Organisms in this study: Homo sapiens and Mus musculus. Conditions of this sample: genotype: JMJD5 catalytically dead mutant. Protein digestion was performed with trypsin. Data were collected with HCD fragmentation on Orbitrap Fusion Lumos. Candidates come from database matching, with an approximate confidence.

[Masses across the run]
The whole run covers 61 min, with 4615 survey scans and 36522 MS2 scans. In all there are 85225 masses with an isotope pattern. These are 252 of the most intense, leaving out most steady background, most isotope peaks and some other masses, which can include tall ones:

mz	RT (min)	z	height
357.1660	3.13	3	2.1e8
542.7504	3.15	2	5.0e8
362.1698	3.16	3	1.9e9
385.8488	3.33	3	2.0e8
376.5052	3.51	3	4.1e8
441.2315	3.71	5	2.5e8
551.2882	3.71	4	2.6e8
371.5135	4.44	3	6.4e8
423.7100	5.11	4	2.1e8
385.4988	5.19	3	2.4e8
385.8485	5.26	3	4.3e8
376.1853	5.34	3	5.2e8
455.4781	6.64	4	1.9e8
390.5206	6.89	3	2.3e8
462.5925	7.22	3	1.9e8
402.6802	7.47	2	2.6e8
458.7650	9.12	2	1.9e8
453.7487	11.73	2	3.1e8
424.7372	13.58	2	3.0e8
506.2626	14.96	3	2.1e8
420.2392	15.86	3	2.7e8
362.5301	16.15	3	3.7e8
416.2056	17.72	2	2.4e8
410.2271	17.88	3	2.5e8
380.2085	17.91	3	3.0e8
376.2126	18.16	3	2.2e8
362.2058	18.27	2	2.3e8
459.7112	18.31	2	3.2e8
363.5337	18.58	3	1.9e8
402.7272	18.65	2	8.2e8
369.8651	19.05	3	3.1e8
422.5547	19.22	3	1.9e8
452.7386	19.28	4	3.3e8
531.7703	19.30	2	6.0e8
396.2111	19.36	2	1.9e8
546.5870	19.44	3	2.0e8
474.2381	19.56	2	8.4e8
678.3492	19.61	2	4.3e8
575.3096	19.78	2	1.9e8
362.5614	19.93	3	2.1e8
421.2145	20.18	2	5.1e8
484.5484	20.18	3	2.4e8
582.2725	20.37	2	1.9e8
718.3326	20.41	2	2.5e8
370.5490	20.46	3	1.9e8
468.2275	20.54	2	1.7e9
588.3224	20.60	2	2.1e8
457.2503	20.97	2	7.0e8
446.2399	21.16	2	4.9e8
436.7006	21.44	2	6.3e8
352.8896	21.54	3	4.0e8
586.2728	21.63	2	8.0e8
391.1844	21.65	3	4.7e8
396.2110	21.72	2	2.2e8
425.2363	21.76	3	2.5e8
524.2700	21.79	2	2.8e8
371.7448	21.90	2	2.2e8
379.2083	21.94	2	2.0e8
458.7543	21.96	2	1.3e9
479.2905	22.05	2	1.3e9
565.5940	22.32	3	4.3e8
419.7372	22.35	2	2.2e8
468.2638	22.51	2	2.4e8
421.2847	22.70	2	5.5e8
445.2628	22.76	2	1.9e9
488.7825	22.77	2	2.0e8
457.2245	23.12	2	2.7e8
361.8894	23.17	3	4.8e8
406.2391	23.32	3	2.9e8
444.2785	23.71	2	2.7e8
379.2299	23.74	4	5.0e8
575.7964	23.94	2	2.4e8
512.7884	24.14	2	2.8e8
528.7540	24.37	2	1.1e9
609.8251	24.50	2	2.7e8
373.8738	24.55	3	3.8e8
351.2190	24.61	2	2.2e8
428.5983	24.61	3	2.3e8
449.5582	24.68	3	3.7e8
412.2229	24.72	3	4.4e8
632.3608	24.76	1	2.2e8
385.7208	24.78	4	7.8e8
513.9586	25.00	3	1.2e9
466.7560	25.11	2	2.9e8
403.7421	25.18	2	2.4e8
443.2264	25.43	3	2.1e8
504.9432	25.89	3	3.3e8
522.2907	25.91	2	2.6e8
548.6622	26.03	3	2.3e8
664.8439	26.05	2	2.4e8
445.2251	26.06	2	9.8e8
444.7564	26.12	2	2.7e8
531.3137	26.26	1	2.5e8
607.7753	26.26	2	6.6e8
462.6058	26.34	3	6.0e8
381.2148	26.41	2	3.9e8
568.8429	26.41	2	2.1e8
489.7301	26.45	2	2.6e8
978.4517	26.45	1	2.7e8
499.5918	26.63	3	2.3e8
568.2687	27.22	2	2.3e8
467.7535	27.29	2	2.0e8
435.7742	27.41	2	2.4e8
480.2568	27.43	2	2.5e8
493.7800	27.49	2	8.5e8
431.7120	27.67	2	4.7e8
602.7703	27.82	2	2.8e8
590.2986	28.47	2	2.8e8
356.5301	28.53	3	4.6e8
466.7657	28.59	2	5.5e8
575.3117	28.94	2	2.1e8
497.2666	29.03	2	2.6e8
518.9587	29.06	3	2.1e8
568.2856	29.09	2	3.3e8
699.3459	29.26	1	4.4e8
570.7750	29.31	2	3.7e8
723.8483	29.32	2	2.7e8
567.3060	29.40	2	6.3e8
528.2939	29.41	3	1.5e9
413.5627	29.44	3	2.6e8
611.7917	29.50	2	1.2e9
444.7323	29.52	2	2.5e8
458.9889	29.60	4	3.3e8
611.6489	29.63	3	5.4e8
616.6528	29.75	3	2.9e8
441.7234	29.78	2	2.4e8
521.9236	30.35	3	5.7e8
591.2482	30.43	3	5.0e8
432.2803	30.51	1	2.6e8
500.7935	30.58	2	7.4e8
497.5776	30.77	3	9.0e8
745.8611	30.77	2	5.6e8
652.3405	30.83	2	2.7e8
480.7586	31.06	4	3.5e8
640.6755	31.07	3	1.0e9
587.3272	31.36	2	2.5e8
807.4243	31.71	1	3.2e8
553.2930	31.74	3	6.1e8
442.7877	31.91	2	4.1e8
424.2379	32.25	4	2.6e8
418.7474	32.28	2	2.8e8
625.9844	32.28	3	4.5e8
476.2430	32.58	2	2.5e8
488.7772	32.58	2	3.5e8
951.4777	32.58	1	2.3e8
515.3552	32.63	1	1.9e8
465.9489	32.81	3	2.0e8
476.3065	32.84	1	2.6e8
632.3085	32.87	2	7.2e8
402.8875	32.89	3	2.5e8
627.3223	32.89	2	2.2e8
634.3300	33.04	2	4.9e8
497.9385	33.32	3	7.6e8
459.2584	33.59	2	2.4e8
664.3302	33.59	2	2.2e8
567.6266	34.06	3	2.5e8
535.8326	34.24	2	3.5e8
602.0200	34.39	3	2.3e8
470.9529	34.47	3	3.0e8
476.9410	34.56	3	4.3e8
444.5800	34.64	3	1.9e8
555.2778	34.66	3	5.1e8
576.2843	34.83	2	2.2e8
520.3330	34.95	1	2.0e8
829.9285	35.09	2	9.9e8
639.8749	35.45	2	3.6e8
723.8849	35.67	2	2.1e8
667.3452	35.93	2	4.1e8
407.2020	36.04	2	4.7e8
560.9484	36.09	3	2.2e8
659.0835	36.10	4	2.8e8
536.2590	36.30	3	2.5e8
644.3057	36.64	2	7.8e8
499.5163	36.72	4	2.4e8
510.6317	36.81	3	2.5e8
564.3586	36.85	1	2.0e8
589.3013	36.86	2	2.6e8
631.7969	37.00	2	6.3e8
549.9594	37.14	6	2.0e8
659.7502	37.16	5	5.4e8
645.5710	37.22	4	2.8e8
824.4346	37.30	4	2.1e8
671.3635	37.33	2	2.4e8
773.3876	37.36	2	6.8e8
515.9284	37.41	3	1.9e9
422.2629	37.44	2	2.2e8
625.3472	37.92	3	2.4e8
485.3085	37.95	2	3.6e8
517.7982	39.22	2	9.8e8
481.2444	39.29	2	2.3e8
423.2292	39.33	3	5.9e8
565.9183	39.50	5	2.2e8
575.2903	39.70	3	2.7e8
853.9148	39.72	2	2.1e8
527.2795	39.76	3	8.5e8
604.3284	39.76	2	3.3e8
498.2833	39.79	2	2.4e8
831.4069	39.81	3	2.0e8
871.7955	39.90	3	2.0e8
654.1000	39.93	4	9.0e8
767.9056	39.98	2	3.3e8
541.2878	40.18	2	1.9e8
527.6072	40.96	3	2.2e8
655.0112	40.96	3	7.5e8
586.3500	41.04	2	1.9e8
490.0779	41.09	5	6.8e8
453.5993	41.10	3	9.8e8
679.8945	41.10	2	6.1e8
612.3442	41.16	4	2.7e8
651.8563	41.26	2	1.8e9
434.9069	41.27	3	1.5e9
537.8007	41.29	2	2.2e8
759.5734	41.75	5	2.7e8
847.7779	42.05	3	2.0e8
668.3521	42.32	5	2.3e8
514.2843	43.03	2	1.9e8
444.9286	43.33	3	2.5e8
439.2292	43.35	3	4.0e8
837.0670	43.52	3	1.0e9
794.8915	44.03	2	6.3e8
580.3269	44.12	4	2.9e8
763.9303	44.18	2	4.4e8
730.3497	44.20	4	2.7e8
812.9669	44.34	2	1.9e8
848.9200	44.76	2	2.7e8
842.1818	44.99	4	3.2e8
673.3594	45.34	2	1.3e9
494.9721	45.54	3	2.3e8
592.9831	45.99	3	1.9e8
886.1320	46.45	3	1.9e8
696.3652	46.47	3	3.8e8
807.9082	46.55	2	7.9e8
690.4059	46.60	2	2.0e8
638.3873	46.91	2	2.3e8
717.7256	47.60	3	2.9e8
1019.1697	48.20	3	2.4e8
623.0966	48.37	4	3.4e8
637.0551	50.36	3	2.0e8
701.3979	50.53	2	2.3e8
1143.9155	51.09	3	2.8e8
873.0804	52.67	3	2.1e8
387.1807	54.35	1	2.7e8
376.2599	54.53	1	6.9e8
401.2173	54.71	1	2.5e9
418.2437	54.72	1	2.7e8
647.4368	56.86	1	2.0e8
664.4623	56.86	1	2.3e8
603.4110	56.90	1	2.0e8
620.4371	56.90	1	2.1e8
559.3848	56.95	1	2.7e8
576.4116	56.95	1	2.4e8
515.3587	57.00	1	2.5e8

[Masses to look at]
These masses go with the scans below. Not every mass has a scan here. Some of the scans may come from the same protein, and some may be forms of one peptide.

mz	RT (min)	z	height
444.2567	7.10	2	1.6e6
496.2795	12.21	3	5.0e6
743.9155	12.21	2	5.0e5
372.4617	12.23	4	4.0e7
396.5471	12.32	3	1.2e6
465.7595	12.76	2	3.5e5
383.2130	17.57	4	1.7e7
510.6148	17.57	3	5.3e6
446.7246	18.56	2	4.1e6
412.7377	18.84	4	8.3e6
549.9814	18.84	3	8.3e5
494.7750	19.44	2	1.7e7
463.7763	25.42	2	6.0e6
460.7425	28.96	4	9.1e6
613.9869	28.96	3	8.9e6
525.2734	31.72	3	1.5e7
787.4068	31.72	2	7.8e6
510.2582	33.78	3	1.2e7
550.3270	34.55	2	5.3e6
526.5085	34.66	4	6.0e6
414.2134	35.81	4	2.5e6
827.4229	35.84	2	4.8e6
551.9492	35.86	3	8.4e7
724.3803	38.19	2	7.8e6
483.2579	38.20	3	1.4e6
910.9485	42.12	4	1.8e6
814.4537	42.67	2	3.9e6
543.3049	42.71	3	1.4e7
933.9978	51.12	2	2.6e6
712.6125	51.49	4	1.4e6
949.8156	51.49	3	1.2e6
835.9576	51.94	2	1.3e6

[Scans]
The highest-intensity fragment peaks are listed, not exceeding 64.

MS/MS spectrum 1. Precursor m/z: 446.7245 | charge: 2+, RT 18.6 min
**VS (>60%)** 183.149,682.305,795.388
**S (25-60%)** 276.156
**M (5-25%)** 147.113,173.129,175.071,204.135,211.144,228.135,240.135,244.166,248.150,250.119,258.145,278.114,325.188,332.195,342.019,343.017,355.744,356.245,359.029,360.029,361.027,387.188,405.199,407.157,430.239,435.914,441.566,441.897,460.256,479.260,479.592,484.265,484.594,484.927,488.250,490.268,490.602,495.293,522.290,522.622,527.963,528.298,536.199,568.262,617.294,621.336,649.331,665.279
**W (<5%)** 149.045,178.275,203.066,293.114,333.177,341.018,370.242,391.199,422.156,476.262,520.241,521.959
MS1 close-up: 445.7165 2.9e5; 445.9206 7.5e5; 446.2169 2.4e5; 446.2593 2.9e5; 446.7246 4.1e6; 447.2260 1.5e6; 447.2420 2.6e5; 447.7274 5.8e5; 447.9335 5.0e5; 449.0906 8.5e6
Top hit: PLNYEEK
Estimated probability: 0.90
Fragment ions: y(1) at 147.113 | a(2) at 183.149 | b(2) at 211.144 | int(LN) at 228.135 | int(NY-CO) at 250.119 | y(2)-H2O at 258.145 | y(2) at 276.156 | int(NY) at 278.114 | int(YE) at 293.114 | b(3) at 325.188 | y(3)-H2O at 387.188 | int(LNY) at 391.199 | y(3) at 405.199 | int(NYE) at 407.157 | int(YEE) at 422.156 | a(4) at 460.256 | b(4) at 488.250 | int(LNYE) at 520.241 | int(NYEE) at 536.199 | y(4) at 568.262 | b(5) at 617.294 | y(5)-NH3 at 665.279 | y(5) at 682.305 | y(6) at 795.388

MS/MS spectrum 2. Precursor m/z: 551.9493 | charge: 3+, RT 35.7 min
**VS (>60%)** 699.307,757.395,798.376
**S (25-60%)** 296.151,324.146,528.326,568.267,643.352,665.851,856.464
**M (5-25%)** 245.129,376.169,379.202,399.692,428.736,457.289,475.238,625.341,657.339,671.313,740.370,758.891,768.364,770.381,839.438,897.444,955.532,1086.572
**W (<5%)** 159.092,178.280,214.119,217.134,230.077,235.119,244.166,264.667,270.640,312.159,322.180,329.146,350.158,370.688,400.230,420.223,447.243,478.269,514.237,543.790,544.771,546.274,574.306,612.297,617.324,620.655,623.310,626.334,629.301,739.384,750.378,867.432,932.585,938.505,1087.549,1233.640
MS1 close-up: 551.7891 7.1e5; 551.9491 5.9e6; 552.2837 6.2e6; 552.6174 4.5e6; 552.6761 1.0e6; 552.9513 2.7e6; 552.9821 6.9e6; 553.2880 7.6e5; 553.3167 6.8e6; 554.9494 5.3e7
Top hit: HWPFMVVNDAGRPK
Estimated probability: 0.99
Fragment ions: immonium W at 159.092 | int(VN) at 214.119 | int(PF-CO) at 217.134 | int(ND) at 230.077 | y(2) at 244.166 | int(PF) at 245.129 | y(5)²⁺ at 264.667 | a(2) at 296.151 | y(6)²⁺ at 322.180 | b(2) at 324.146 | int(VND) at 329.146 | b(5)²⁺ at 350.158 | y(7)-NH3²⁺ at 370.688 | int(PFM) at 376.169 | y(7)²⁺ at 379.202 | b(6)²⁺ at 399.692 | y(8)-NH3²⁺ at 420.223 | y(8)²⁺ at 428.736 | y(4) at 457.289 | int(PFMV) at 475.238 | y(9)²⁺ at 478.269 | y(5) at 528.326 | y(10)²⁺ at 543.790 | precursor-NH3³⁺ at 546.274 | b(4) at 568.267 | int(PFMVV) at 574.306 | y(11)²⁺ at 617.324 | y(6)-H2O at 625.341 | y(6) at 643.352 | y(12)-NH3²⁺ at 657.339 | y(12)²⁺ at 665.851 | a(5) at 671.313 | b(5) at 699.307 | y(7)-H2O at 739.384 | y(7)-NH3 at 740.370 | y(13)-NH3²⁺ at 750.378 | y(7) at 757.395 | y(13)²⁺ at 758.891 | a(6) at 770.381 | b(6) at 798.376 | y(8)-NH3 at 839.438 | y(8) at 856.464 | b(7) at 897.444 | y(9)-NH3 at 938.505 | y(9) at 955.532 | y(10) at 1086.572 | y(11) at 1233.640

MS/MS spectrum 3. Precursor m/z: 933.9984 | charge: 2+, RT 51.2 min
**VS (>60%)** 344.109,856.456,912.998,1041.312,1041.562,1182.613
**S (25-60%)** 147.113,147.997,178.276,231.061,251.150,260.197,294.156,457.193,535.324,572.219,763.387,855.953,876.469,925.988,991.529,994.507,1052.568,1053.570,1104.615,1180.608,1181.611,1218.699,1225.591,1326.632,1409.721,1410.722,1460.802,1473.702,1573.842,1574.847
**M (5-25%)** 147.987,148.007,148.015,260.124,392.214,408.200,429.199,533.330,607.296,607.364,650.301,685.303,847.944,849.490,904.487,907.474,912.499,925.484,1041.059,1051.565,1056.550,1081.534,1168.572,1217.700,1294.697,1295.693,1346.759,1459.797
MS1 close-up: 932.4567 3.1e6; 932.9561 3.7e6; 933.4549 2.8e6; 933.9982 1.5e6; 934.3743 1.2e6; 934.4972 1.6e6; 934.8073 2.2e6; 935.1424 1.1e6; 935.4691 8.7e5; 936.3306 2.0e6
Top hit: [Carbamyl]-LHNNQLISELESSVIK
Estimated probability: 0.85
Fragment ions: y(1) at 147.113 | y(2) at 260.197 | b(2) at 294.156 | b(3) at 408.200 | y(5) at 533.330 | b(5) at 650.301 | b(6) at 763.387 | y(15)²⁺ at 855.953 | b(7) at 876.469 | precursor-NH3²⁺ at 925.484 | y(9) at 991.529 | y(10) at 1104.615 | y(11) at 1217.700 | y(11) isotope at 1218.699 | y(13) at 1459.797 | y(14) at 1573.842 | y(14) isotope at 1574.847

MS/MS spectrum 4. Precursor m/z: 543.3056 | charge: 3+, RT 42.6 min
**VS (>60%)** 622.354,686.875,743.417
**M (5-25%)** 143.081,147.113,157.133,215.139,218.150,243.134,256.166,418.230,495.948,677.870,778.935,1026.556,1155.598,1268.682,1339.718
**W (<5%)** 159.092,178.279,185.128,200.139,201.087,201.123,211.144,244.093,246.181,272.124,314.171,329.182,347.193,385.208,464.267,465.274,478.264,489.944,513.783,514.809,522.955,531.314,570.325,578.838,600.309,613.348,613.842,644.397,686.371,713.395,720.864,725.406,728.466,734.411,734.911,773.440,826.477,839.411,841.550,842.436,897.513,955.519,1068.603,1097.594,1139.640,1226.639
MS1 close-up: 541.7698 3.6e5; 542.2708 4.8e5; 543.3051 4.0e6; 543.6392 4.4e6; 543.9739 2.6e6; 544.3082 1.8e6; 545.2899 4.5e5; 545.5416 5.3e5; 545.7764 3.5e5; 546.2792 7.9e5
Top hit: AALESQVRELLAEAK
Estimated probability: 0.99
Fragment ions: b(2) at 143.081 | y(1) at 147.113 | int(AL-CO) at 157.133 | int(AL) at 185.128 | y(2)-H2O at 200.139 | int(AE) at 201.087 | y(2)-NH3 at 201.123 | int(LE-CO) at 215.139 | y(2) at 218.150 | int(LE) at 243.134 | b(3) at 256.166 | int(AEA) at 272.124 | int(ALE) at 314.171 | y(3)-H2O at 329.182 | y(3) at 347.193 | b(4) at 385.208 | y(4) at 418.230 | y(8)²⁺ at 465.274 | y(13)³⁺ at 495.948 | y(9)²⁺ at 514.809 | y(5) at 531.314 | y(10)-NH3²⁺ at 570.325 | y(10)²⁺ at 578.838 | y(11)-H2O²⁺ at 613.348 | y(11)-NH3²⁺ at 613.842 | y(11)²⁺ at 622.354 | y(6) at 644.397 | y(12)-H2O²⁺ at 677.870 | y(12)²⁺ at 686.875 | y(13)-H2O²⁺ at 734.411 | y(13)-NH3²⁺ at 734.911 | y(13)²⁺ at 743.417 | y(7) at 773.440 | y(14)²⁺ at 778.935 | b(10) at 1097.594 | y(10)-NH3 at 1139.640

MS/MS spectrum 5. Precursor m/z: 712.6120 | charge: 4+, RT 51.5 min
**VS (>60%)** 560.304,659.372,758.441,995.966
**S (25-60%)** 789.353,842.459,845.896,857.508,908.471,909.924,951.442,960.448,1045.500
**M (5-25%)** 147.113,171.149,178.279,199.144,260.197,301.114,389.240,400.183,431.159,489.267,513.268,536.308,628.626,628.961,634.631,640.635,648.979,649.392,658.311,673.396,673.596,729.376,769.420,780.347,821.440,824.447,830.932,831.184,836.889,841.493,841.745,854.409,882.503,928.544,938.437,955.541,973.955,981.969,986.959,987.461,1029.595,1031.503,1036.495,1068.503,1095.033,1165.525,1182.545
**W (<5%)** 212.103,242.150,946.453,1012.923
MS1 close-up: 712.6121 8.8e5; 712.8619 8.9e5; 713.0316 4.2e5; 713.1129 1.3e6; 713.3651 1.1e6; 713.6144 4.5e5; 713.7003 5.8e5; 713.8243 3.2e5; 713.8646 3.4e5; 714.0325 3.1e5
Top hit: EETEEWRRFQADLQTAVVVANDIK
Estimated probability: 0.90
Fragment ions: y(1) at 147.113 | int(VV-CO) at 171.149 | int(VV) at 199.144 | int(LQ) at 242.150 | y(2) at 260.197 | int(AND) at 301.114 | int(VAND) at 400.183 | y(4) at 489.267 | y(5) at 560.304 | b(15)³⁺ at 640.635 | y(6) at 659.372 | y(7) at 758.441 | b(12)-H2O²⁺ at 780.347 | b(12)²⁺ at 789.353 | b(13)-H2O²⁺ at 836.889 | b(13)²⁺ at 845.896 | y(8) at 857.508 | b(14)²⁺ at 909.924 | y(9) at 928.544 | b(15)-H2O²⁺ at 951.442 | b(15)²⁺ at 960.448 | b(16)-H2O²⁺ at 986.959 | b(16)-NH3²⁺ at 987.461 | b(16)²⁺ at 995.966 | y(10) at 1029.595 | b(17)-H2O²⁺ at 1036.495 | b(17)²⁺ at 1045.500 | b(18)²⁺ at 1095.033
Likely also present: MIHSLFLINC[Carbamidomethyl]SGDIFLEK (3+), giving y(3) at 389.240 | y(4) at 536.308 | y(5) at 649.392 | b(6) at 729.376 | y(7) at 821.440 | b(7) at 842.459 | y(8) at 908.471 | b(8) at 955.541 | y(9) at 1068.503 | y(10) at 1182.545

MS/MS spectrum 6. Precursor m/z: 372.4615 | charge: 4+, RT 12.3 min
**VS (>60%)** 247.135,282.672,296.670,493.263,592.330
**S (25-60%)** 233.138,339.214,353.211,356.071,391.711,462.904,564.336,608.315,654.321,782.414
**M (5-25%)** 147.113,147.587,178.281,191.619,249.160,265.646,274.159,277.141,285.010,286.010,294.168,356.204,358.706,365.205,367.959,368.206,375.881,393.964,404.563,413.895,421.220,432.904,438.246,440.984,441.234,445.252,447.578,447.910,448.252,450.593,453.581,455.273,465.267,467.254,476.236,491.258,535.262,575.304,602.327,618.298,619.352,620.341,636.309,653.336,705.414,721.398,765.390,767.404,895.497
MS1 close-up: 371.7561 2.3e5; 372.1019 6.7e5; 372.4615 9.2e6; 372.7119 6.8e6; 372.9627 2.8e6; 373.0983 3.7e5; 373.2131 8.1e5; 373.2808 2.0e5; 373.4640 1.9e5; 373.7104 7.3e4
Top hit: HRAQVIYTRNTK
Estimated probability: 0.99
Fragment ions: y(1) at 147.113 | b(2)²⁺ at 147.587 | b(4)²⁺ at 247.135 | b(2)-NH3 at 277.141 | b(2) at 294.168 | b(5)²⁺ at 296.670 | b(6)²⁺ at 353.211 | int(RAQ) at 356.204 | b(3) at 365.205 | precursor-H2O⁴⁺ at 367.959 | precursor-NH3⁴⁺ at 368.206 | b(9)³⁺ at 375.881 | y(6)²⁺ at 391.711 | b(10)³⁺ at 413.895 | int(YTR) at 421.220 | b(11)³⁺ at 447.578 | b(11)³⁺ isotope at 447.910 | y(7)²⁺ at 448.252 | y(11)³⁺ at 450.593 | int(RAQV) at 455.273 | a(4) at 465.267 | b(4)-NH3 at 476.236 | b(4) at 493.263 | int(YTRN) at 535.262 | a(5) at 564.336 | b(5)-NH3 at 575.304 | b(5) at 592.330 | y(5)-NH3 at 602.327 | y(5) at 619.352 | b(10)²⁺ at 620.341 | b(6) at 705.414 | y(6)-NH3 at 765.390 | y(6) at 782.414 | y(7) at 895.497

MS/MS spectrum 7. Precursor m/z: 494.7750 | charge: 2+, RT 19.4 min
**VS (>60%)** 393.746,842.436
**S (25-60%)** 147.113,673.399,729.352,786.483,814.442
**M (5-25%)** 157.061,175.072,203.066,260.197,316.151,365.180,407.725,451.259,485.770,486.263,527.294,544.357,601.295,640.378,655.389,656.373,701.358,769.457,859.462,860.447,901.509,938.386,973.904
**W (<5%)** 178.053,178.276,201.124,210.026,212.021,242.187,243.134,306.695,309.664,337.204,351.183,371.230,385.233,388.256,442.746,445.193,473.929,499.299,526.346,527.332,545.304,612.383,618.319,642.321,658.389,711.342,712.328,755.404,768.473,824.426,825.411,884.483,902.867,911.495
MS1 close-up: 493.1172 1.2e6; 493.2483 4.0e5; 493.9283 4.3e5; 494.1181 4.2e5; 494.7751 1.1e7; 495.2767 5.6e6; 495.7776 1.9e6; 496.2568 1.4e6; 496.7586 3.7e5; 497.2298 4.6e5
Top hit: SDLERQLK
Estimated probability: 0.99
Fragment ions: y(1) at 147.113 | a(2) at 175.072 | b(2) at 203.066 | y(2)-H2O at 242.187 | int(LE) at 243.134 | y(2) at 260.197 | b(3) at 316.151 | y(5)²⁺ at 337.204 | b(6)²⁺ at 365.180 | y(3)-NH3 at 371.230 | y(6)-NH3²⁺ at 385.233 | y(3) at 388.256 | y(6)²⁺ at 393.746 | y(7)-NH3²⁺ at 442.746 | b(4) at 445.193 | y(7)²⁺ at 451.259 | precursor-H2O²⁺ at 485.770 | precursor-NH3²⁺ at 486.263 | y(4)-H2O at 526.346 | int(LERQ) at 527.294 | y(4)-NH3 at 527.332 | y(4) at 544.357 | b(5) at 601.295 | y(5)-H2O at 655.389 | y(5)-NH3 at 656.373 | y(5) at 673.399 | a(6) at 701.358 | b(6)-H2O at 711.342 | b(6)-NH3 at 712.328 | b(6) at 729.352 | y(6)-H2O at 768.473 | y(6)-NH3 at 769.457 | y(6) at 786.483 | a(7) at 814.442 | b(7)-H2O at 824.426 | b(7)-NH3 at 825.411 | b(7) at 842.436 | y(7)-NH3 at 884.483 | y(7) at 901.509

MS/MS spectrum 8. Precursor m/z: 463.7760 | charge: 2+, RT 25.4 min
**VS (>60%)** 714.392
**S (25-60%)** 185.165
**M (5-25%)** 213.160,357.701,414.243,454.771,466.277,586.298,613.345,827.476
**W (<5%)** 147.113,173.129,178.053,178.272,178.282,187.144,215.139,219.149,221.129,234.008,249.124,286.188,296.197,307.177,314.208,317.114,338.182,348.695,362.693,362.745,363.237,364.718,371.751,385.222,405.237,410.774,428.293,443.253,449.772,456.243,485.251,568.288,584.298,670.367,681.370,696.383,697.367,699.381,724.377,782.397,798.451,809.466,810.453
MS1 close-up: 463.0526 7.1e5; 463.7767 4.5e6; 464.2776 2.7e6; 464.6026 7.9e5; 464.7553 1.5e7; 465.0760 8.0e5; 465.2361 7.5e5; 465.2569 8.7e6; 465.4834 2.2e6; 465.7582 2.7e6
Top hit: VLTFYRK
Estimated probability: 0.99
Fragment ions: y(1) at 147.113 | a(2) at 185.165 | int(LT-CO) at 187.144 | b(2) at 213.160 | int(LT) at 215.139 | int(TF-CO) at 221.129 | int(TF) at 249.124 | y(2)-NH3 at 286.188 | b(3)-H2O at 296.197 | y(4)²⁺ at 307.177 | b(3) at 314.208 | y(5)-H2O²⁺ at 348.695 | y(5)²⁺ at 357.701 | y(6)-H2O²⁺ at 405.237 | y(6)²⁺ at 414.243 | precursor-H2O²⁺ at 454.771 | y(3) at 466.277 | int(TFYR) at 568.288 | y(4) at 613.345 | y(5)-H2O at 696.383 | y(5)-NH3 at 697.367 | y(5) at 714.392 | y(6)-H2O at 809.466 | y(6)-NH3 at 810.453 | y(6) at 827.476

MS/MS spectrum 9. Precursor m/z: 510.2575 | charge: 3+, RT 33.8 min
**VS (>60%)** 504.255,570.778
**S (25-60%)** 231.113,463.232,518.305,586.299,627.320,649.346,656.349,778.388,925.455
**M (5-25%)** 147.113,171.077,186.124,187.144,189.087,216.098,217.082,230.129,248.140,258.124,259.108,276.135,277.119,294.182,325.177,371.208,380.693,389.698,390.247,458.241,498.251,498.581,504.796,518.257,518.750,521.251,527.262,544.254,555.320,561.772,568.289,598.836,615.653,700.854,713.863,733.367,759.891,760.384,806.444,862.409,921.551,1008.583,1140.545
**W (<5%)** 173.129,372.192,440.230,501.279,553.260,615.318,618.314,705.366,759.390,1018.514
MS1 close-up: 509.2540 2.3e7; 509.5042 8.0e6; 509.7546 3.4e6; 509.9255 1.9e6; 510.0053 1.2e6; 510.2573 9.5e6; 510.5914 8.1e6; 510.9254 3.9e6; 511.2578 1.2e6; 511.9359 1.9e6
Top hit: QFLSQFEMQSRK
Estimated probability: 0.99
Fragment ions: y(1) at 147.113 | int(SQ) at 216.098 | a(2) at 248.140 | b(2)-H2O at 258.124 | b(2)-NH3 at 259.108 | b(2) at 276.135 | int(FE) at 277.119 | y(5)²⁺ at 325.177 | b(3)-H2O at 371.208 | b(3)-NH3 at 372.192 | y(6)-H2O²⁺ at 380.693 | y(6)²⁺ at 389.698 | y(3) at 390.247 | b(4)-H2O at 458.241 | y(7)²⁺ at 463.232 | y(4)-NH3 at 501.279 | precursor-H2O³⁺ at 504.255 | y(8)-H2O²⁺ at 518.257 | y(4) at 518.305 | y(8)-NH3²⁺ at 518.750 | y(8)²⁺ at 527.262 | y(9)-H2O²⁺ at 561.772 | y(9)²⁺ at 570.778 | b(5)-H2O at 586.299 | y(10)-H2O²⁺ at 618.314 | y(10)²⁺ at 627.320 | y(5) at 649.346 | y(11)²⁺ at 700.854 | b(6)-H2O at 733.367 | y(6)-H2O at 760.384 | y(6) at 778.388 | b(7)-H2O at 862.409 | y(7) at 925.455 | y(9) at 1140.545

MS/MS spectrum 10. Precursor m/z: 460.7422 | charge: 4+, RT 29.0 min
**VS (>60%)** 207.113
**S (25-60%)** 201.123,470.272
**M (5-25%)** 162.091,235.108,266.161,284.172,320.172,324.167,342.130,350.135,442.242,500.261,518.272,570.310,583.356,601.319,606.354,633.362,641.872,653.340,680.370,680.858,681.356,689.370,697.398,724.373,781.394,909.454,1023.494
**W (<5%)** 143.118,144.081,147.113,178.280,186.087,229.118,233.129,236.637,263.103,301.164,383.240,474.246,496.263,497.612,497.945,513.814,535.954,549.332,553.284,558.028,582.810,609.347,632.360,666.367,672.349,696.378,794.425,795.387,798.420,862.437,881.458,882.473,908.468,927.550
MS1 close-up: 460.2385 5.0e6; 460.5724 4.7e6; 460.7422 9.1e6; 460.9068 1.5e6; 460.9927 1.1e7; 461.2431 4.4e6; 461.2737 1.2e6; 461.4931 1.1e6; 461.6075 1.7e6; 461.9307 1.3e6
Top hit: SFDLGRPGGAGQNISVHK
Estimated probability: 0.99
Fragment ions: y(1) at 147.113 | int(GQ) at 186.087 | int(IS) at 201.123 | a(2) at 207.113 | int(DL) at 229.118 | b(2) at 235.108 | int(FD) at 263.103 | y(2)-H2O at 266.161 | y(2) at 284.172 | int(SVH) at 324.167 | b(3) at 350.135 | y(3) at 383.240 | int(DLGR) at 442.242 | y(4) at 470.272 | y(15)³⁺ at 497.612 | y(15)³⁺ isotope at 497.945 | y(16)³⁺ at 535.954 | y(12)²⁺ at 582.810 | y(5) at 583.356 | y(6)-NH3 at 680.370 | y(14)-NH3²⁺ at 680.858 | y(14)-NH3²⁺ isotope at 681.356 | y(14)²⁺ at 689.370 | y(6) at 697.398 | y(16)-H2O²⁺ at 794.425 | y(8) at 882.473

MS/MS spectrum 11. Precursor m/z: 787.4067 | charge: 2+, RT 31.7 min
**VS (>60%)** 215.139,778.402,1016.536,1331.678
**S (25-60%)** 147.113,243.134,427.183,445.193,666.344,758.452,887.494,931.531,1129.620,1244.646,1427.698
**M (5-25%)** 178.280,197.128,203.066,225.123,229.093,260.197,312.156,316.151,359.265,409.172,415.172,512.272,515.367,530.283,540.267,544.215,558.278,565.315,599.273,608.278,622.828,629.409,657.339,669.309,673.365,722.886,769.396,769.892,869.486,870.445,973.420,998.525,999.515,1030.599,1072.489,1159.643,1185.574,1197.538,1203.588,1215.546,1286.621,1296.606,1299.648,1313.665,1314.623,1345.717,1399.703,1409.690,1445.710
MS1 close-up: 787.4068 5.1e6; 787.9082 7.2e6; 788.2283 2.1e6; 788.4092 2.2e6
Top hit: ELSDLEEENRVLK
Estimated probability: 0.99
Fragment ions: y(1) at 147.113 | int(SD) at 203.066 | a(2) at 215.139 | b(2)-H2O at 225.123 | b(2) at 243.134 | y(2) at 260.197 | b(3)-H2O at 312.156 | int(LSD) at 316.151 | y(3) at 359.265 | b(4)-H2O at 427.183 | b(4) at 445.193 | y(4) at 515.367 | a(5) at 530.283 | b(5)-H2O at 540.267 | b(5) at 558.278 | y(9)²⁺ at 565.315 | b(10)-H2O²⁺ at 599.273 | b(10)²⁺ at 608.278 | y(10)²⁺ at 622.828 | y(5) at 629.409 | y(11)-H2O²⁺ at 657.339 | y(11)²⁺ at 666.344 | b(6)-H2O at 669.309 | y(12)²⁺ at 722.886 | y(6) at 758.452 | precursor-H2O²⁺ at 778.402 | y(7)-H2O at 869.486 | y(7) at 887.494 | y(8)-H2O at 998.525 | y(8)-NH3 at 999.515 | y(8) at 1016.536 | y(9) at 1129.620 | b(10)-H2O at 1197.538 | b(10) at 1215.546 | y(10) at 1244.646 | a(11) at 1286.621 | b(11)-H2O at 1296.606 | y(11)-H2O at 1313.665 | b(11) at 1314.623 | y(11) at 1331.678 | a(12) at 1399.703 | b(12)-H2O at 1409.690 | b(12) at 1427.698

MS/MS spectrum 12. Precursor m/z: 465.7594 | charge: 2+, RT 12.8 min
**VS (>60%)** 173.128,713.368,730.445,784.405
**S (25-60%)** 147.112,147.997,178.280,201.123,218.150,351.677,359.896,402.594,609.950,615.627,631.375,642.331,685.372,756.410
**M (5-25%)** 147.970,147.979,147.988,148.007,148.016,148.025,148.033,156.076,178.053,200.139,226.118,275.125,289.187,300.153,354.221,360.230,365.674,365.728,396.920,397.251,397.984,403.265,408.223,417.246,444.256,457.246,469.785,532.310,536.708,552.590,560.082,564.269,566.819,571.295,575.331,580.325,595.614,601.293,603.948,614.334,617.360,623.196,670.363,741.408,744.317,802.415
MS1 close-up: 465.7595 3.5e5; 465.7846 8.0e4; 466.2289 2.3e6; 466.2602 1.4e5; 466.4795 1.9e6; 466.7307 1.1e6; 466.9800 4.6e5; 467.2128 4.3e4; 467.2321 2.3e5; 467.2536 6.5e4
Top hit: [Carbamyl]-NRSIGAAAK
Estimated probability: 0.80
Fragment ions: y(1) at 147.112 | y(2)-H2O at 200.139 | y(2)-NH3 at 201.123 | y(2) at 218.150 | y(3) at 289.187 | y(5) at 417.246 | precursor-NH3²⁺ at 457.246 | b(5) at 571.295 | a(6) at 614.334 | y(7) at 617.360 | b(6) at 642.331 | a(7) at 685.372 | b(7) at 713.368 | a(8) at 756.410 | b(8) at 784.405

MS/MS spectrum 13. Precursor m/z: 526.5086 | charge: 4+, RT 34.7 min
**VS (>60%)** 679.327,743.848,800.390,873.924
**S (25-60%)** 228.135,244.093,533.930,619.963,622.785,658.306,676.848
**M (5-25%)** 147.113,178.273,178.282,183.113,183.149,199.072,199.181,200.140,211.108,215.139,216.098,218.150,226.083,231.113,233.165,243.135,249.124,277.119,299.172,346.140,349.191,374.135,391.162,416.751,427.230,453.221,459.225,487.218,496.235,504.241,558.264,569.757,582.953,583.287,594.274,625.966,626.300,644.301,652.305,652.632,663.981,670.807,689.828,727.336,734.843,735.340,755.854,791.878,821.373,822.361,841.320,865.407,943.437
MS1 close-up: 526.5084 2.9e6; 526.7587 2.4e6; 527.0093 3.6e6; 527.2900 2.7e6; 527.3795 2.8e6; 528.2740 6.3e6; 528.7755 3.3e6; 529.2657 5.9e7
Top hit: LNEFLELERHNNNMMAK
Estimated probability: 0.99
Fragment ions: y(1) at 147.113 | a(2) at 200.140 | b(2)-NH3 at 211.108 | int(LE-CO) at 215.139 | int(NE-CO) at 216.098 | y(2) at 218.150 | int(NE-H2O) at 226.083 | b(2) at 228.135 | int(LE) at 243.135 | int(NE) at 244.093 | int(EF-CO) at 249.124 | int(EF) at 277.119 | y(3) at 349.191 | int(NEF) at 391.162 | y(11)³⁺ at 453.221 | b(4)-NH3 at 487.218 | y(12)³⁺ at 496.235 | b(4) at 504.241 | y(13)³⁺ at 533.930 | y(9)²⁺ at 558.264 | y(14)³⁺ at 582.953 | y(14)³⁺ isotope at 583.287 | y(5) at 594.274 | y(10)²⁺ at 622.785 | y(15)³⁺ at 625.966 | y(15)³⁺ isotope at 626.300 | y(16)³⁺ at 663.981 | y(11)²⁺ at 679.327 | y(12)-H2O²⁺ at 734.843 | y(12)-NH3²⁺ at 735.340 | y(12)²⁺ at 743.848 | y(13)-NH3²⁺ at 791.878 | y(13)²⁺ at 800.390 | y(7) at 822.361 | y(14)-NH3²⁺ at 865.407 | y(14)²⁺ at 873.924 | b(15)²⁺ at 943.437

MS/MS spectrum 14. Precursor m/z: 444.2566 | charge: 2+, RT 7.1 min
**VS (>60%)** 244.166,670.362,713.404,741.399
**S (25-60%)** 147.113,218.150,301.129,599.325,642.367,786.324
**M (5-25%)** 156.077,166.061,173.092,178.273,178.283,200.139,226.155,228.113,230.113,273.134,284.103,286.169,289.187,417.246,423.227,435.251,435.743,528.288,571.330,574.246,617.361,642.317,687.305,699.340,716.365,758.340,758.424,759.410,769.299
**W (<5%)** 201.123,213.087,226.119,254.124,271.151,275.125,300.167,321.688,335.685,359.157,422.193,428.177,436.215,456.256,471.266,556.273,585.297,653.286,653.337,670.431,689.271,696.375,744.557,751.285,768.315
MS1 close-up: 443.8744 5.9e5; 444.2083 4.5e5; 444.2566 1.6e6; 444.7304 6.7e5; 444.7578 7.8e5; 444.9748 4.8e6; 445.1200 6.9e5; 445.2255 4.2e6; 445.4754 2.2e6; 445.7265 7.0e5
Top hit: NRSIGAAAK
Estimated probability: 0.98
Fragment ions: y(1) at 147.113 | y(2)-H2O at 200.139 | y(2)-NH3 at 201.123 | y(2) at 218.150 | b(2)-NH3 at 254.124 | b(2) at 271.151 | y(3) at 289.187 | b(6)²⁺ at 300.167 | b(7)²⁺ at 335.685 | y(5) at 417.246 | precursor-H2O²⁺ at 435.251 | precursor-NH3²⁺ at 435.743 | b(4) at 471.266 | b(5) at 528.288 | a(6) at 571.330 | b(6) at 599.325 | y(7) at 617.361 | a(7) at 642.367 | b(7)-NH3 at 653.337 | b(7) at 670.362 | a(8) at 713.404 | b(8) at 741.399

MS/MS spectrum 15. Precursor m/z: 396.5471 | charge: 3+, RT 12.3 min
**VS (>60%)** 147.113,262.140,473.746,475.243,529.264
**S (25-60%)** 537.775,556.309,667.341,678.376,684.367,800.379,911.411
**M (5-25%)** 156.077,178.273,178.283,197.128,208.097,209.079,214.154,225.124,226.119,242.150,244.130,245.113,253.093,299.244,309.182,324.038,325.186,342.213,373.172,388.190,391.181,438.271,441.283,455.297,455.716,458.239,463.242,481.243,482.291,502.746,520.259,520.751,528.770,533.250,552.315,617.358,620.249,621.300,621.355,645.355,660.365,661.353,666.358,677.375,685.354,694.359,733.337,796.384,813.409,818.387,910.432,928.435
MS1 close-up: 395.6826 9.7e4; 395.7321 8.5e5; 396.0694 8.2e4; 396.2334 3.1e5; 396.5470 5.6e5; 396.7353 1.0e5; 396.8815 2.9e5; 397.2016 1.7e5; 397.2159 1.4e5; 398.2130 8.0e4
Top hit: LQGK[Dimethyl]INDEDK
Estimated probability: 0.90
Fragment ions: y(1) at 147.113 | a(2) at 214.154 | b(2)-NH3 at 225.124 | b(2) at 242.150 | y(2)-H2O at 244.130 | y(2)-NH3 at 245.113 | y(2) at 262.140 | int(QGK[Dimethyl]) at 342.213 | y(3)-H2O at 373.172 | y(3) at 391.181 | b(4)-NH3 at 438.271 | int(GK[Dimethyl]IN) at 441.283 | b(4) at 455.297 | y(8)²⁺ at 473.746 | y(9)-H2O²⁺ at 528.770 | y(9)-NH3²⁺ at 529.264 | y(9)²⁺ at 537.775 | y(5) at 620.249 | y(6) at 733.337

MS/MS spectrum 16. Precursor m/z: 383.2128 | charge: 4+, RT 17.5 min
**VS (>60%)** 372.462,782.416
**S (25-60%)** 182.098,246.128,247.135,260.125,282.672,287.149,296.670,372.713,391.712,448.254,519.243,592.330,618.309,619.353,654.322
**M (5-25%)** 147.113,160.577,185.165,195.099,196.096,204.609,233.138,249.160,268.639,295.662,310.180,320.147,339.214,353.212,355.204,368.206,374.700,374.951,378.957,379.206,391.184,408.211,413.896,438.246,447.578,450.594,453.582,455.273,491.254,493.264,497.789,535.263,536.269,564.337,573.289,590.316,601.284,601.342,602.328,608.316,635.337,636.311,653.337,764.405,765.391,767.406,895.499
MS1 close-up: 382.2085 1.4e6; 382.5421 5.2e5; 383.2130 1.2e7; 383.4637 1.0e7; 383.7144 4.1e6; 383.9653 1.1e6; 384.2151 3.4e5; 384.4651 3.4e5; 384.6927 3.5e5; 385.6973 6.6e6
Compared with scan 6, the neutral mass is about 43.01 Da heavier. The peaks in common include scan 6's y(1), y(5), y(6), y(6)²⁺, y(7), y(7)²⁺ and y(11)³⁺. Shifted by that mass, divided by the ion's charge: scan 6's b(3) to 408.211, b(4) to 536.269, b(4)²⁺ to 268.639, b(5) to 635.337.
Top hit: [Carbamyl]-HRAQVIYTRNTK
Estimated probability: 0.85
Fragment ions: y(1) at 147.113 | b(2)-NH3²⁺ at 160.577 | b(3)-NH3²⁺ at 196.096 | b(3)²⁺ at 204.609 | b(4)-NH3²⁺ at 260.125 | b(4)²⁺ at 268.639 | y(5)²⁺ at 310.180 | b(2)-NH3 at 320.147 | precursor-NH3⁴⁺ at 378.957 | precursor-NH3⁴⁺ isotope at 379.206 | b(3)-NH3 at 391.184 | y(6)²⁺ at 391.712 | b(3) at 408.211 | y(7)²⁺ at 448.254 | y(11)³⁺ at 450.594 | int(RAQV) at 455.273 | y(8)²⁺ at 497.789 | b(4)-NH3 at 519.243 | int(YTRN) at 535.263 | b(4) at 536.269 | y(5)-H2O at 601.342 | y(5)-NH3 at 602.328 | b(5)-NH3 at 618.309 | y(5) at 619.353 | b(5) at 635.337 | y(6)-H2O at 764.405 | y(6)-NH3 at 765.391 | y(6) at 782.416 | y(7) at 895.499

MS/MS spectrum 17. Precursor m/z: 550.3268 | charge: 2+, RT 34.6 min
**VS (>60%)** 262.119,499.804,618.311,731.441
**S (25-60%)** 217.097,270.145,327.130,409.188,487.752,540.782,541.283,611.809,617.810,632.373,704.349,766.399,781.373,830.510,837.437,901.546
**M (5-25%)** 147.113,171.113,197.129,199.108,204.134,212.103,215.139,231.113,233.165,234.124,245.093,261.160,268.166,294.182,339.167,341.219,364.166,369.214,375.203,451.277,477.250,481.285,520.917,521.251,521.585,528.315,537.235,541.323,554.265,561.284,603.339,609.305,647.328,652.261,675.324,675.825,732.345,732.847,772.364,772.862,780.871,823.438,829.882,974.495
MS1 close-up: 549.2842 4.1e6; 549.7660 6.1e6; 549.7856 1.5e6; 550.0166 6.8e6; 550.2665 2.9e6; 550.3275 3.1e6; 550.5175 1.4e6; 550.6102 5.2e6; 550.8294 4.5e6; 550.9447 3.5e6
Top hit: TPAVVSERLK
Estimated probability: 0.99
Fragment ions: y(1) at 147.113 | a(2) at 171.113 | b(2) at 199.108 | int(PAV) at 268.166 | b(3) at 270.145 | a(4) at 341.219 | b(4) at 369.214 | y(8)²⁺ at 451.277 | y(9)²⁺ at 499.804 | y(4)-NH3 at 528.315 | precursor-H2O²⁺ at 541.323 | y(5) at 632.373 | y(6) at 731.441 | b(8)-NH3 at 823.438 | y(7) at 830.510 | y(8) at 901.546

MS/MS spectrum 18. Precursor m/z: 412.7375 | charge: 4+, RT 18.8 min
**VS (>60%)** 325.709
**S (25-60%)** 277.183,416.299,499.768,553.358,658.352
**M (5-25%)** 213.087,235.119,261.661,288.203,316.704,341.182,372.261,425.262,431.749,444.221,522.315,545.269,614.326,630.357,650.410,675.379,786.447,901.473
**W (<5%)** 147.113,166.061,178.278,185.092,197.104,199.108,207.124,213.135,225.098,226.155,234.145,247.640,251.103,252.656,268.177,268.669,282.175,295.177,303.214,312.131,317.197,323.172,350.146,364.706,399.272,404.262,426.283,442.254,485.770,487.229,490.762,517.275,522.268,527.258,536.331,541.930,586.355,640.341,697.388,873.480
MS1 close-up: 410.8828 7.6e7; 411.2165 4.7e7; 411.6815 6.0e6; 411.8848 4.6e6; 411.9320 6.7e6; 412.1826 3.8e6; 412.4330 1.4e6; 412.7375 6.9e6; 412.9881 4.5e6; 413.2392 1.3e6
Top hit: GRTETLKPDPHLRK
Estimated probability: 0.99
Fragment ions: y(1) at 147.113 | int(PD-CO) at 185.092 | b(2)-NH3 at 197.104 | int(PH-CO) at 207.124 | int(PD) at 213.087 | int(KP) at 226.155 | int(PH) at 235.119 | y(4)-NH3²⁺ at 268.669 | y(4)²⁺ at 277.183 | y(2) at 303.214 | y(5)-NH3²⁺ at 317.197 | y(5)²⁺ at 325.709 | int(KPD) at 341.182 | int(DPH) at 350.146 | y(3)-NH3 at 399.272 | y(3) at 416.299 | y(7)²⁺ at 431.749 | b(8)²⁺ at 442.254 | b(4) at 444.221 | b(9)-H2O²⁺ at 490.762 | b(9)²⁺ at 499.768 | a(5) at 517.275 | b(5)-H2O at 527.258 | y(4)-NH3 at 536.331 | b(5) at 545.269 | y(4) at 553.358 | a(6) at 630.357 | b(6)-H2O at 640.341 | y(5) at 650.410 | b(6) at 658.352 | b(7) at 786.447

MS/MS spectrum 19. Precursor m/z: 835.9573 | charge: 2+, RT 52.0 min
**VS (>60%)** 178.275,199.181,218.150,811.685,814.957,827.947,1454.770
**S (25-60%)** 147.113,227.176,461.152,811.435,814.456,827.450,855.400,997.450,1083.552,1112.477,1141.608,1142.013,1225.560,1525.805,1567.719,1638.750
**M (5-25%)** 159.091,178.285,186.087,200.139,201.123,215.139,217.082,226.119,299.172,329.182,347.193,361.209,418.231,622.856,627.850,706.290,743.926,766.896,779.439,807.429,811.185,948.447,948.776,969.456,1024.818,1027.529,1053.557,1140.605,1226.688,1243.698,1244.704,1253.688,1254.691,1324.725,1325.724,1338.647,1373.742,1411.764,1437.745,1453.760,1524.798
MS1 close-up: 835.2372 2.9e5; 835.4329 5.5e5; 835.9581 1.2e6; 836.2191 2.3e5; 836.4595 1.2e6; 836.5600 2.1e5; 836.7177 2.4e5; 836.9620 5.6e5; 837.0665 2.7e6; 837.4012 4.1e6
Against scan 4, the neutral mass is about 43.01 Da heavier. The peaks in common include that scan's y(1), y(2), y(3) and y(4). Shifted by that mass: that scan's b(2) to 186.087, b(3) to 299.172, b(10) to 1140.605.
Top hit: [Carbamyl]-AALESQVRELLAEAK
Estimated probability: 0.70
Fragment ions: y(1) at 147.113 | b(2) at 186.087 | y(2)-H2O at 200.139 | y(2)-NH3 at 201.123 | y(2) at 218.150 | b(3) at 299.172 | y(3)-H2O at 329.182 | y(3) at 347.193 | y(4) at 418.231 | precursor-NH3²⁺ at 827.450 | b(10) at 1140.605 | b(10) isotope at 1141.608 | y(11) at 1243.698 | y(11) isotope at 1244.704 | b(11) at 1253.688 | b(11) isotope at 1254.691 | b(12) at 1324.725 | b(12) isotope at 1325.724 | b(13) at 1453.760 | b(14) at 1524.798

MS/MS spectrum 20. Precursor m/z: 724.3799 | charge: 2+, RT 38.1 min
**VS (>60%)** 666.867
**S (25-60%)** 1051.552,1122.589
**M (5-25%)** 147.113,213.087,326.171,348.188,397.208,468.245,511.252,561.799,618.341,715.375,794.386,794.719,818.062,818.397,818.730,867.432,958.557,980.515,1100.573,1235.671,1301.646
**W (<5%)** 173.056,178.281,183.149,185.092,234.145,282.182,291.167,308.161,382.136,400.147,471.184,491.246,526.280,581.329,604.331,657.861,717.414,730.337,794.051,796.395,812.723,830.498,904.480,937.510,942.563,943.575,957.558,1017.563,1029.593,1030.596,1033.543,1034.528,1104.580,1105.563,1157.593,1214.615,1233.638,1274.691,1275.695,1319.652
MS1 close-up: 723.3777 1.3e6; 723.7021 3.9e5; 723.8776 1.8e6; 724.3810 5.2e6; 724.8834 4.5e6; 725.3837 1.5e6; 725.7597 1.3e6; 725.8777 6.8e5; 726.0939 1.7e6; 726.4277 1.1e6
Top hit: DPLAALAREYGGSK
Estimated probability: 0.99
Fragment ions: y(1) at 147.113 | a(2) at 185.092 | b(2) at 213.087 | y(2) at 234.145 | int(PLA) at 282.182 | y(3) at 291.167 | b(3)-H2O at 308.161 | b(3) at 326.171 | y(4) at 348.188 | b(4) at 397.208 | b(5) at 468.245 | y(5) at 511.252 | y(10)²⁺ at 526.280 | y(11)²⁺ at 561.799 | b(6) at 581.329 | y(12)²⁺ at 618.341 | y(13)-H2O²⁺ at 657.861 | y(13)²⁺ at 666.867 | precursor-H2O²⁺ at 715.375 | y(7) at 796.395 | y(8) at 867.432 | b(9) at 937.510 | y(9) at 980.515 | y(10)-H2O at 1033.543 | y(10)-NH3 at 1034.528 | y(10) at 1051.552 | b(10) at 1100.573 | y(11)-H2O at 1104.580 | y(11)-NH3 at 1105.563 | y(11) at 1122.589 | b(11) at 1157.593 | b(12) at 1214.615 | y(12) at 1235.671 | b(13) at 1301.646

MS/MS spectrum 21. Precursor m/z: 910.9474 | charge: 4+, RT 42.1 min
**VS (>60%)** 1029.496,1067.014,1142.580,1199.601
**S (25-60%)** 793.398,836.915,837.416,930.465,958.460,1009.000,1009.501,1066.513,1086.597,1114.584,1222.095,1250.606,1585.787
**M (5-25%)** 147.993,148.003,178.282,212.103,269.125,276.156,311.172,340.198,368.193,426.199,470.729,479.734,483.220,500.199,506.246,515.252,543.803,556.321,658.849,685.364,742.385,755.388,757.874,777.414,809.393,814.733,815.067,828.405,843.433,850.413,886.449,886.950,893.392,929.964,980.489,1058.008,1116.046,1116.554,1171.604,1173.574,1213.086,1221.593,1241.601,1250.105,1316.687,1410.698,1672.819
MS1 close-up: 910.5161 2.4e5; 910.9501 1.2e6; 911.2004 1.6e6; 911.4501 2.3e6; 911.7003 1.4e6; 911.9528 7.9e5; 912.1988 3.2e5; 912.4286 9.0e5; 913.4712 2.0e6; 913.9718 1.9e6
Top hit: RTLNAEGTDALGPNVDGTSVSPGDTEPMIRALEEK
Estimated probability: 0.99
Fragment ions: int(PN) at 212.103 | int(GPN) at 269.125 | y(2) at 276.156 | int(PNV) at 311.172 | int(GPNV) at 368.193 | int(PNVD) at 426.199 | b(9)-H2O²⁺ at 470.729 | b(9)²⁺ at 479.734 | int(PNVDG) at 483.220 | int(PGDTE) at 500.199 | b(10)-H2O²⁺ at 506.246 | b(10)²⁺ at 515.252 | y(9)²⁺ at 543.803 | b(5) at 556.321 | y(11)²⁺ at 658.849 | b(6) at 685.364 | b(7) at 742.385 | b(15)²⁺ at 755.388 | y(14)²⁺ at 793.398 | y(23)³⁺ at 814.733 | y(23)³⁺ isotope at 815.067 | y(15)-NH3²⁺ at 828.405 | y(15)²⁺ at 836.915 | y(15)²⁺ isotope at 837.416 | b(8) at 843.433 | y(16)²⁺ at 886.449 | y(16)²⁺ isotope at 886.950 | y(17)²⁺ at 929.964 | a(9) at 930.465 | b(9) at 958.460 | y(18)²⁺ at 980.489 | y(19)²⁺ at 1009.000 | y(19)²⁺ isotope at 1009.501 | b(10) at 1029.496 | y(20)-NH3²⁺ at 1058.008 | y(20)²⁺ at 1066.513 | y(20)²⁺ isotope at 1067.014 | y(9) at 1086.597 | a(11) at 1114.584 | y(21)²⁺ at 1116.046 | y(21)²⁺ isotope at 1116.554 | b(11) at 1142.580 | a(12) at 1171.604 | b(12) at 1199.601 | y(23)-NH3²⁺ at 1213.086 | y(23)²⁺ at 1221.593 | y(23)²⁺ isotope at 1222.095 | y(24)-NH3²⁺ at 1241.601 | y(24)²⁺ at 1250.105 | y(24)²⁺ isotope at 1250.606 | y(11) at 1316.687 | b(14) at 1410.698 | y(14) at 1585.787 | y(15) at 1672.819

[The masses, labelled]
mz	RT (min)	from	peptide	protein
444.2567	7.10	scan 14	NRSIGAAAK	HSPA4
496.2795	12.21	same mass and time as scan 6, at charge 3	HRAQVIYTRNTK	RPS25
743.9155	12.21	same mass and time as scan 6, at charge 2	HRAQVIYTRNTK	RPS25
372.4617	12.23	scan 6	HRAQVIYTRNTK	RPS25
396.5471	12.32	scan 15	LQGK[Dimethyl]INDEDK	HSPA8
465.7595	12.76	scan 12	[Carbamyl]-NRSIGAAAK (uncertain)	HSPA4, if the peptide is right
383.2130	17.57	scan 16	[Carbamyl]-HRAQVIYTRNTK	RPS25
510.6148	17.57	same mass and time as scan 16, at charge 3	[Carbamyl]-HRAQVIYTRNTK	RPS25
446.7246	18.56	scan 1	PLNYEEK	-
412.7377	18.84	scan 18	GRTETLKPDPHLRK	SPECC1
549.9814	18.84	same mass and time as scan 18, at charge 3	GRTETLKPDPHLRK	SPECC1
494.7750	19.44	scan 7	SDLERQLK	SPECC1
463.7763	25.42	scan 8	VLTFYRK	HSPA4
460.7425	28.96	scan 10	SFDLGRPGGAGQNISVHK	SPECC1
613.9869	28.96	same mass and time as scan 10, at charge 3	SFDLGRPGGAGQNISVHK	SPECC1
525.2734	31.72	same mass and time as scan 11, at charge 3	ELSDLEEENRVLK	SPECC1
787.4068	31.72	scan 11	ELSDLEEENRVLK	SPECC1
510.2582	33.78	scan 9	QFLSQFEMQSRK	CPSF6
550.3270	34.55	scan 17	TPAVVSERLK	RPS25
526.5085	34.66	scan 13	LNEFLELERHNNNMMAK	SPECC1
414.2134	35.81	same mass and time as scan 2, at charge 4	HWPFMVVNDAGRPK	HSPA8
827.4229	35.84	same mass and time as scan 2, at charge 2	HWPFMVVNDAGRPK	HSPA8
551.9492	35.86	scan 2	HWPFMVVNDAGRPK	HSPA8
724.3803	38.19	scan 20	DPLAALAREYGGSK	SPECC1
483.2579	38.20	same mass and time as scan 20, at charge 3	DPLAALAREYGGSK	SPECC1
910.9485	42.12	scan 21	RTLNAEGTDALGPNVDGTSVSPGDTEPMIRALEEK	SPECC1
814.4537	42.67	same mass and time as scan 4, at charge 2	AALESQVRELLAEAK	SPECC1
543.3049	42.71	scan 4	AALESQVRELLAEAK	SPECC1
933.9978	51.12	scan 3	[Carbamyl]-LHNNQLISELESSVIK	SPECC1
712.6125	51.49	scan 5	EETEEWRRFQADLQTAVVVANDIK	SPECC1
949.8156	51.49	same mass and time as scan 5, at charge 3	EETEEWRRFQADLQTAVVVANDIK	SPECC1
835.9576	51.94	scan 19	[Carbamyl]-AALESQVRELLAEAK (uncertain)	SPECC1, if the peptide is right

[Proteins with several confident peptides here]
- Scans 2 and 15: 2 peptides of Heat shock cognate 71 kDa protein (HSPA8, P11142). These scans cover residues 89-102 and 558-567 of its 646 residues.
- Scans 3, 4, 5, 7, 10, 11, 13, 18, 20 and 21: 10 peptides of Cytospin-B (SPECC1, Q5M775). These scans cover residues 164-178, 198-232, 239-251, 519-535, 680-695, 701-708, 716-739, 826-843, 898-911 and 951-964 of its 1068 residues. Scan 19 may belong here too.
- Scans 6, 16 and 17: 2 peptides of Small ribosomal subunit protein eS25 (RPS25, P62851). These scans cover residues 69-78 and 103-114 of its 125 residues.
- Scans 8 and 14: 2 peptides of Heat shock 70 kDa protein 4 (HSPA4, P34932). These scans cover residues 45-53 and 431-437 of its 840 residues. Scan 12 may belong here too.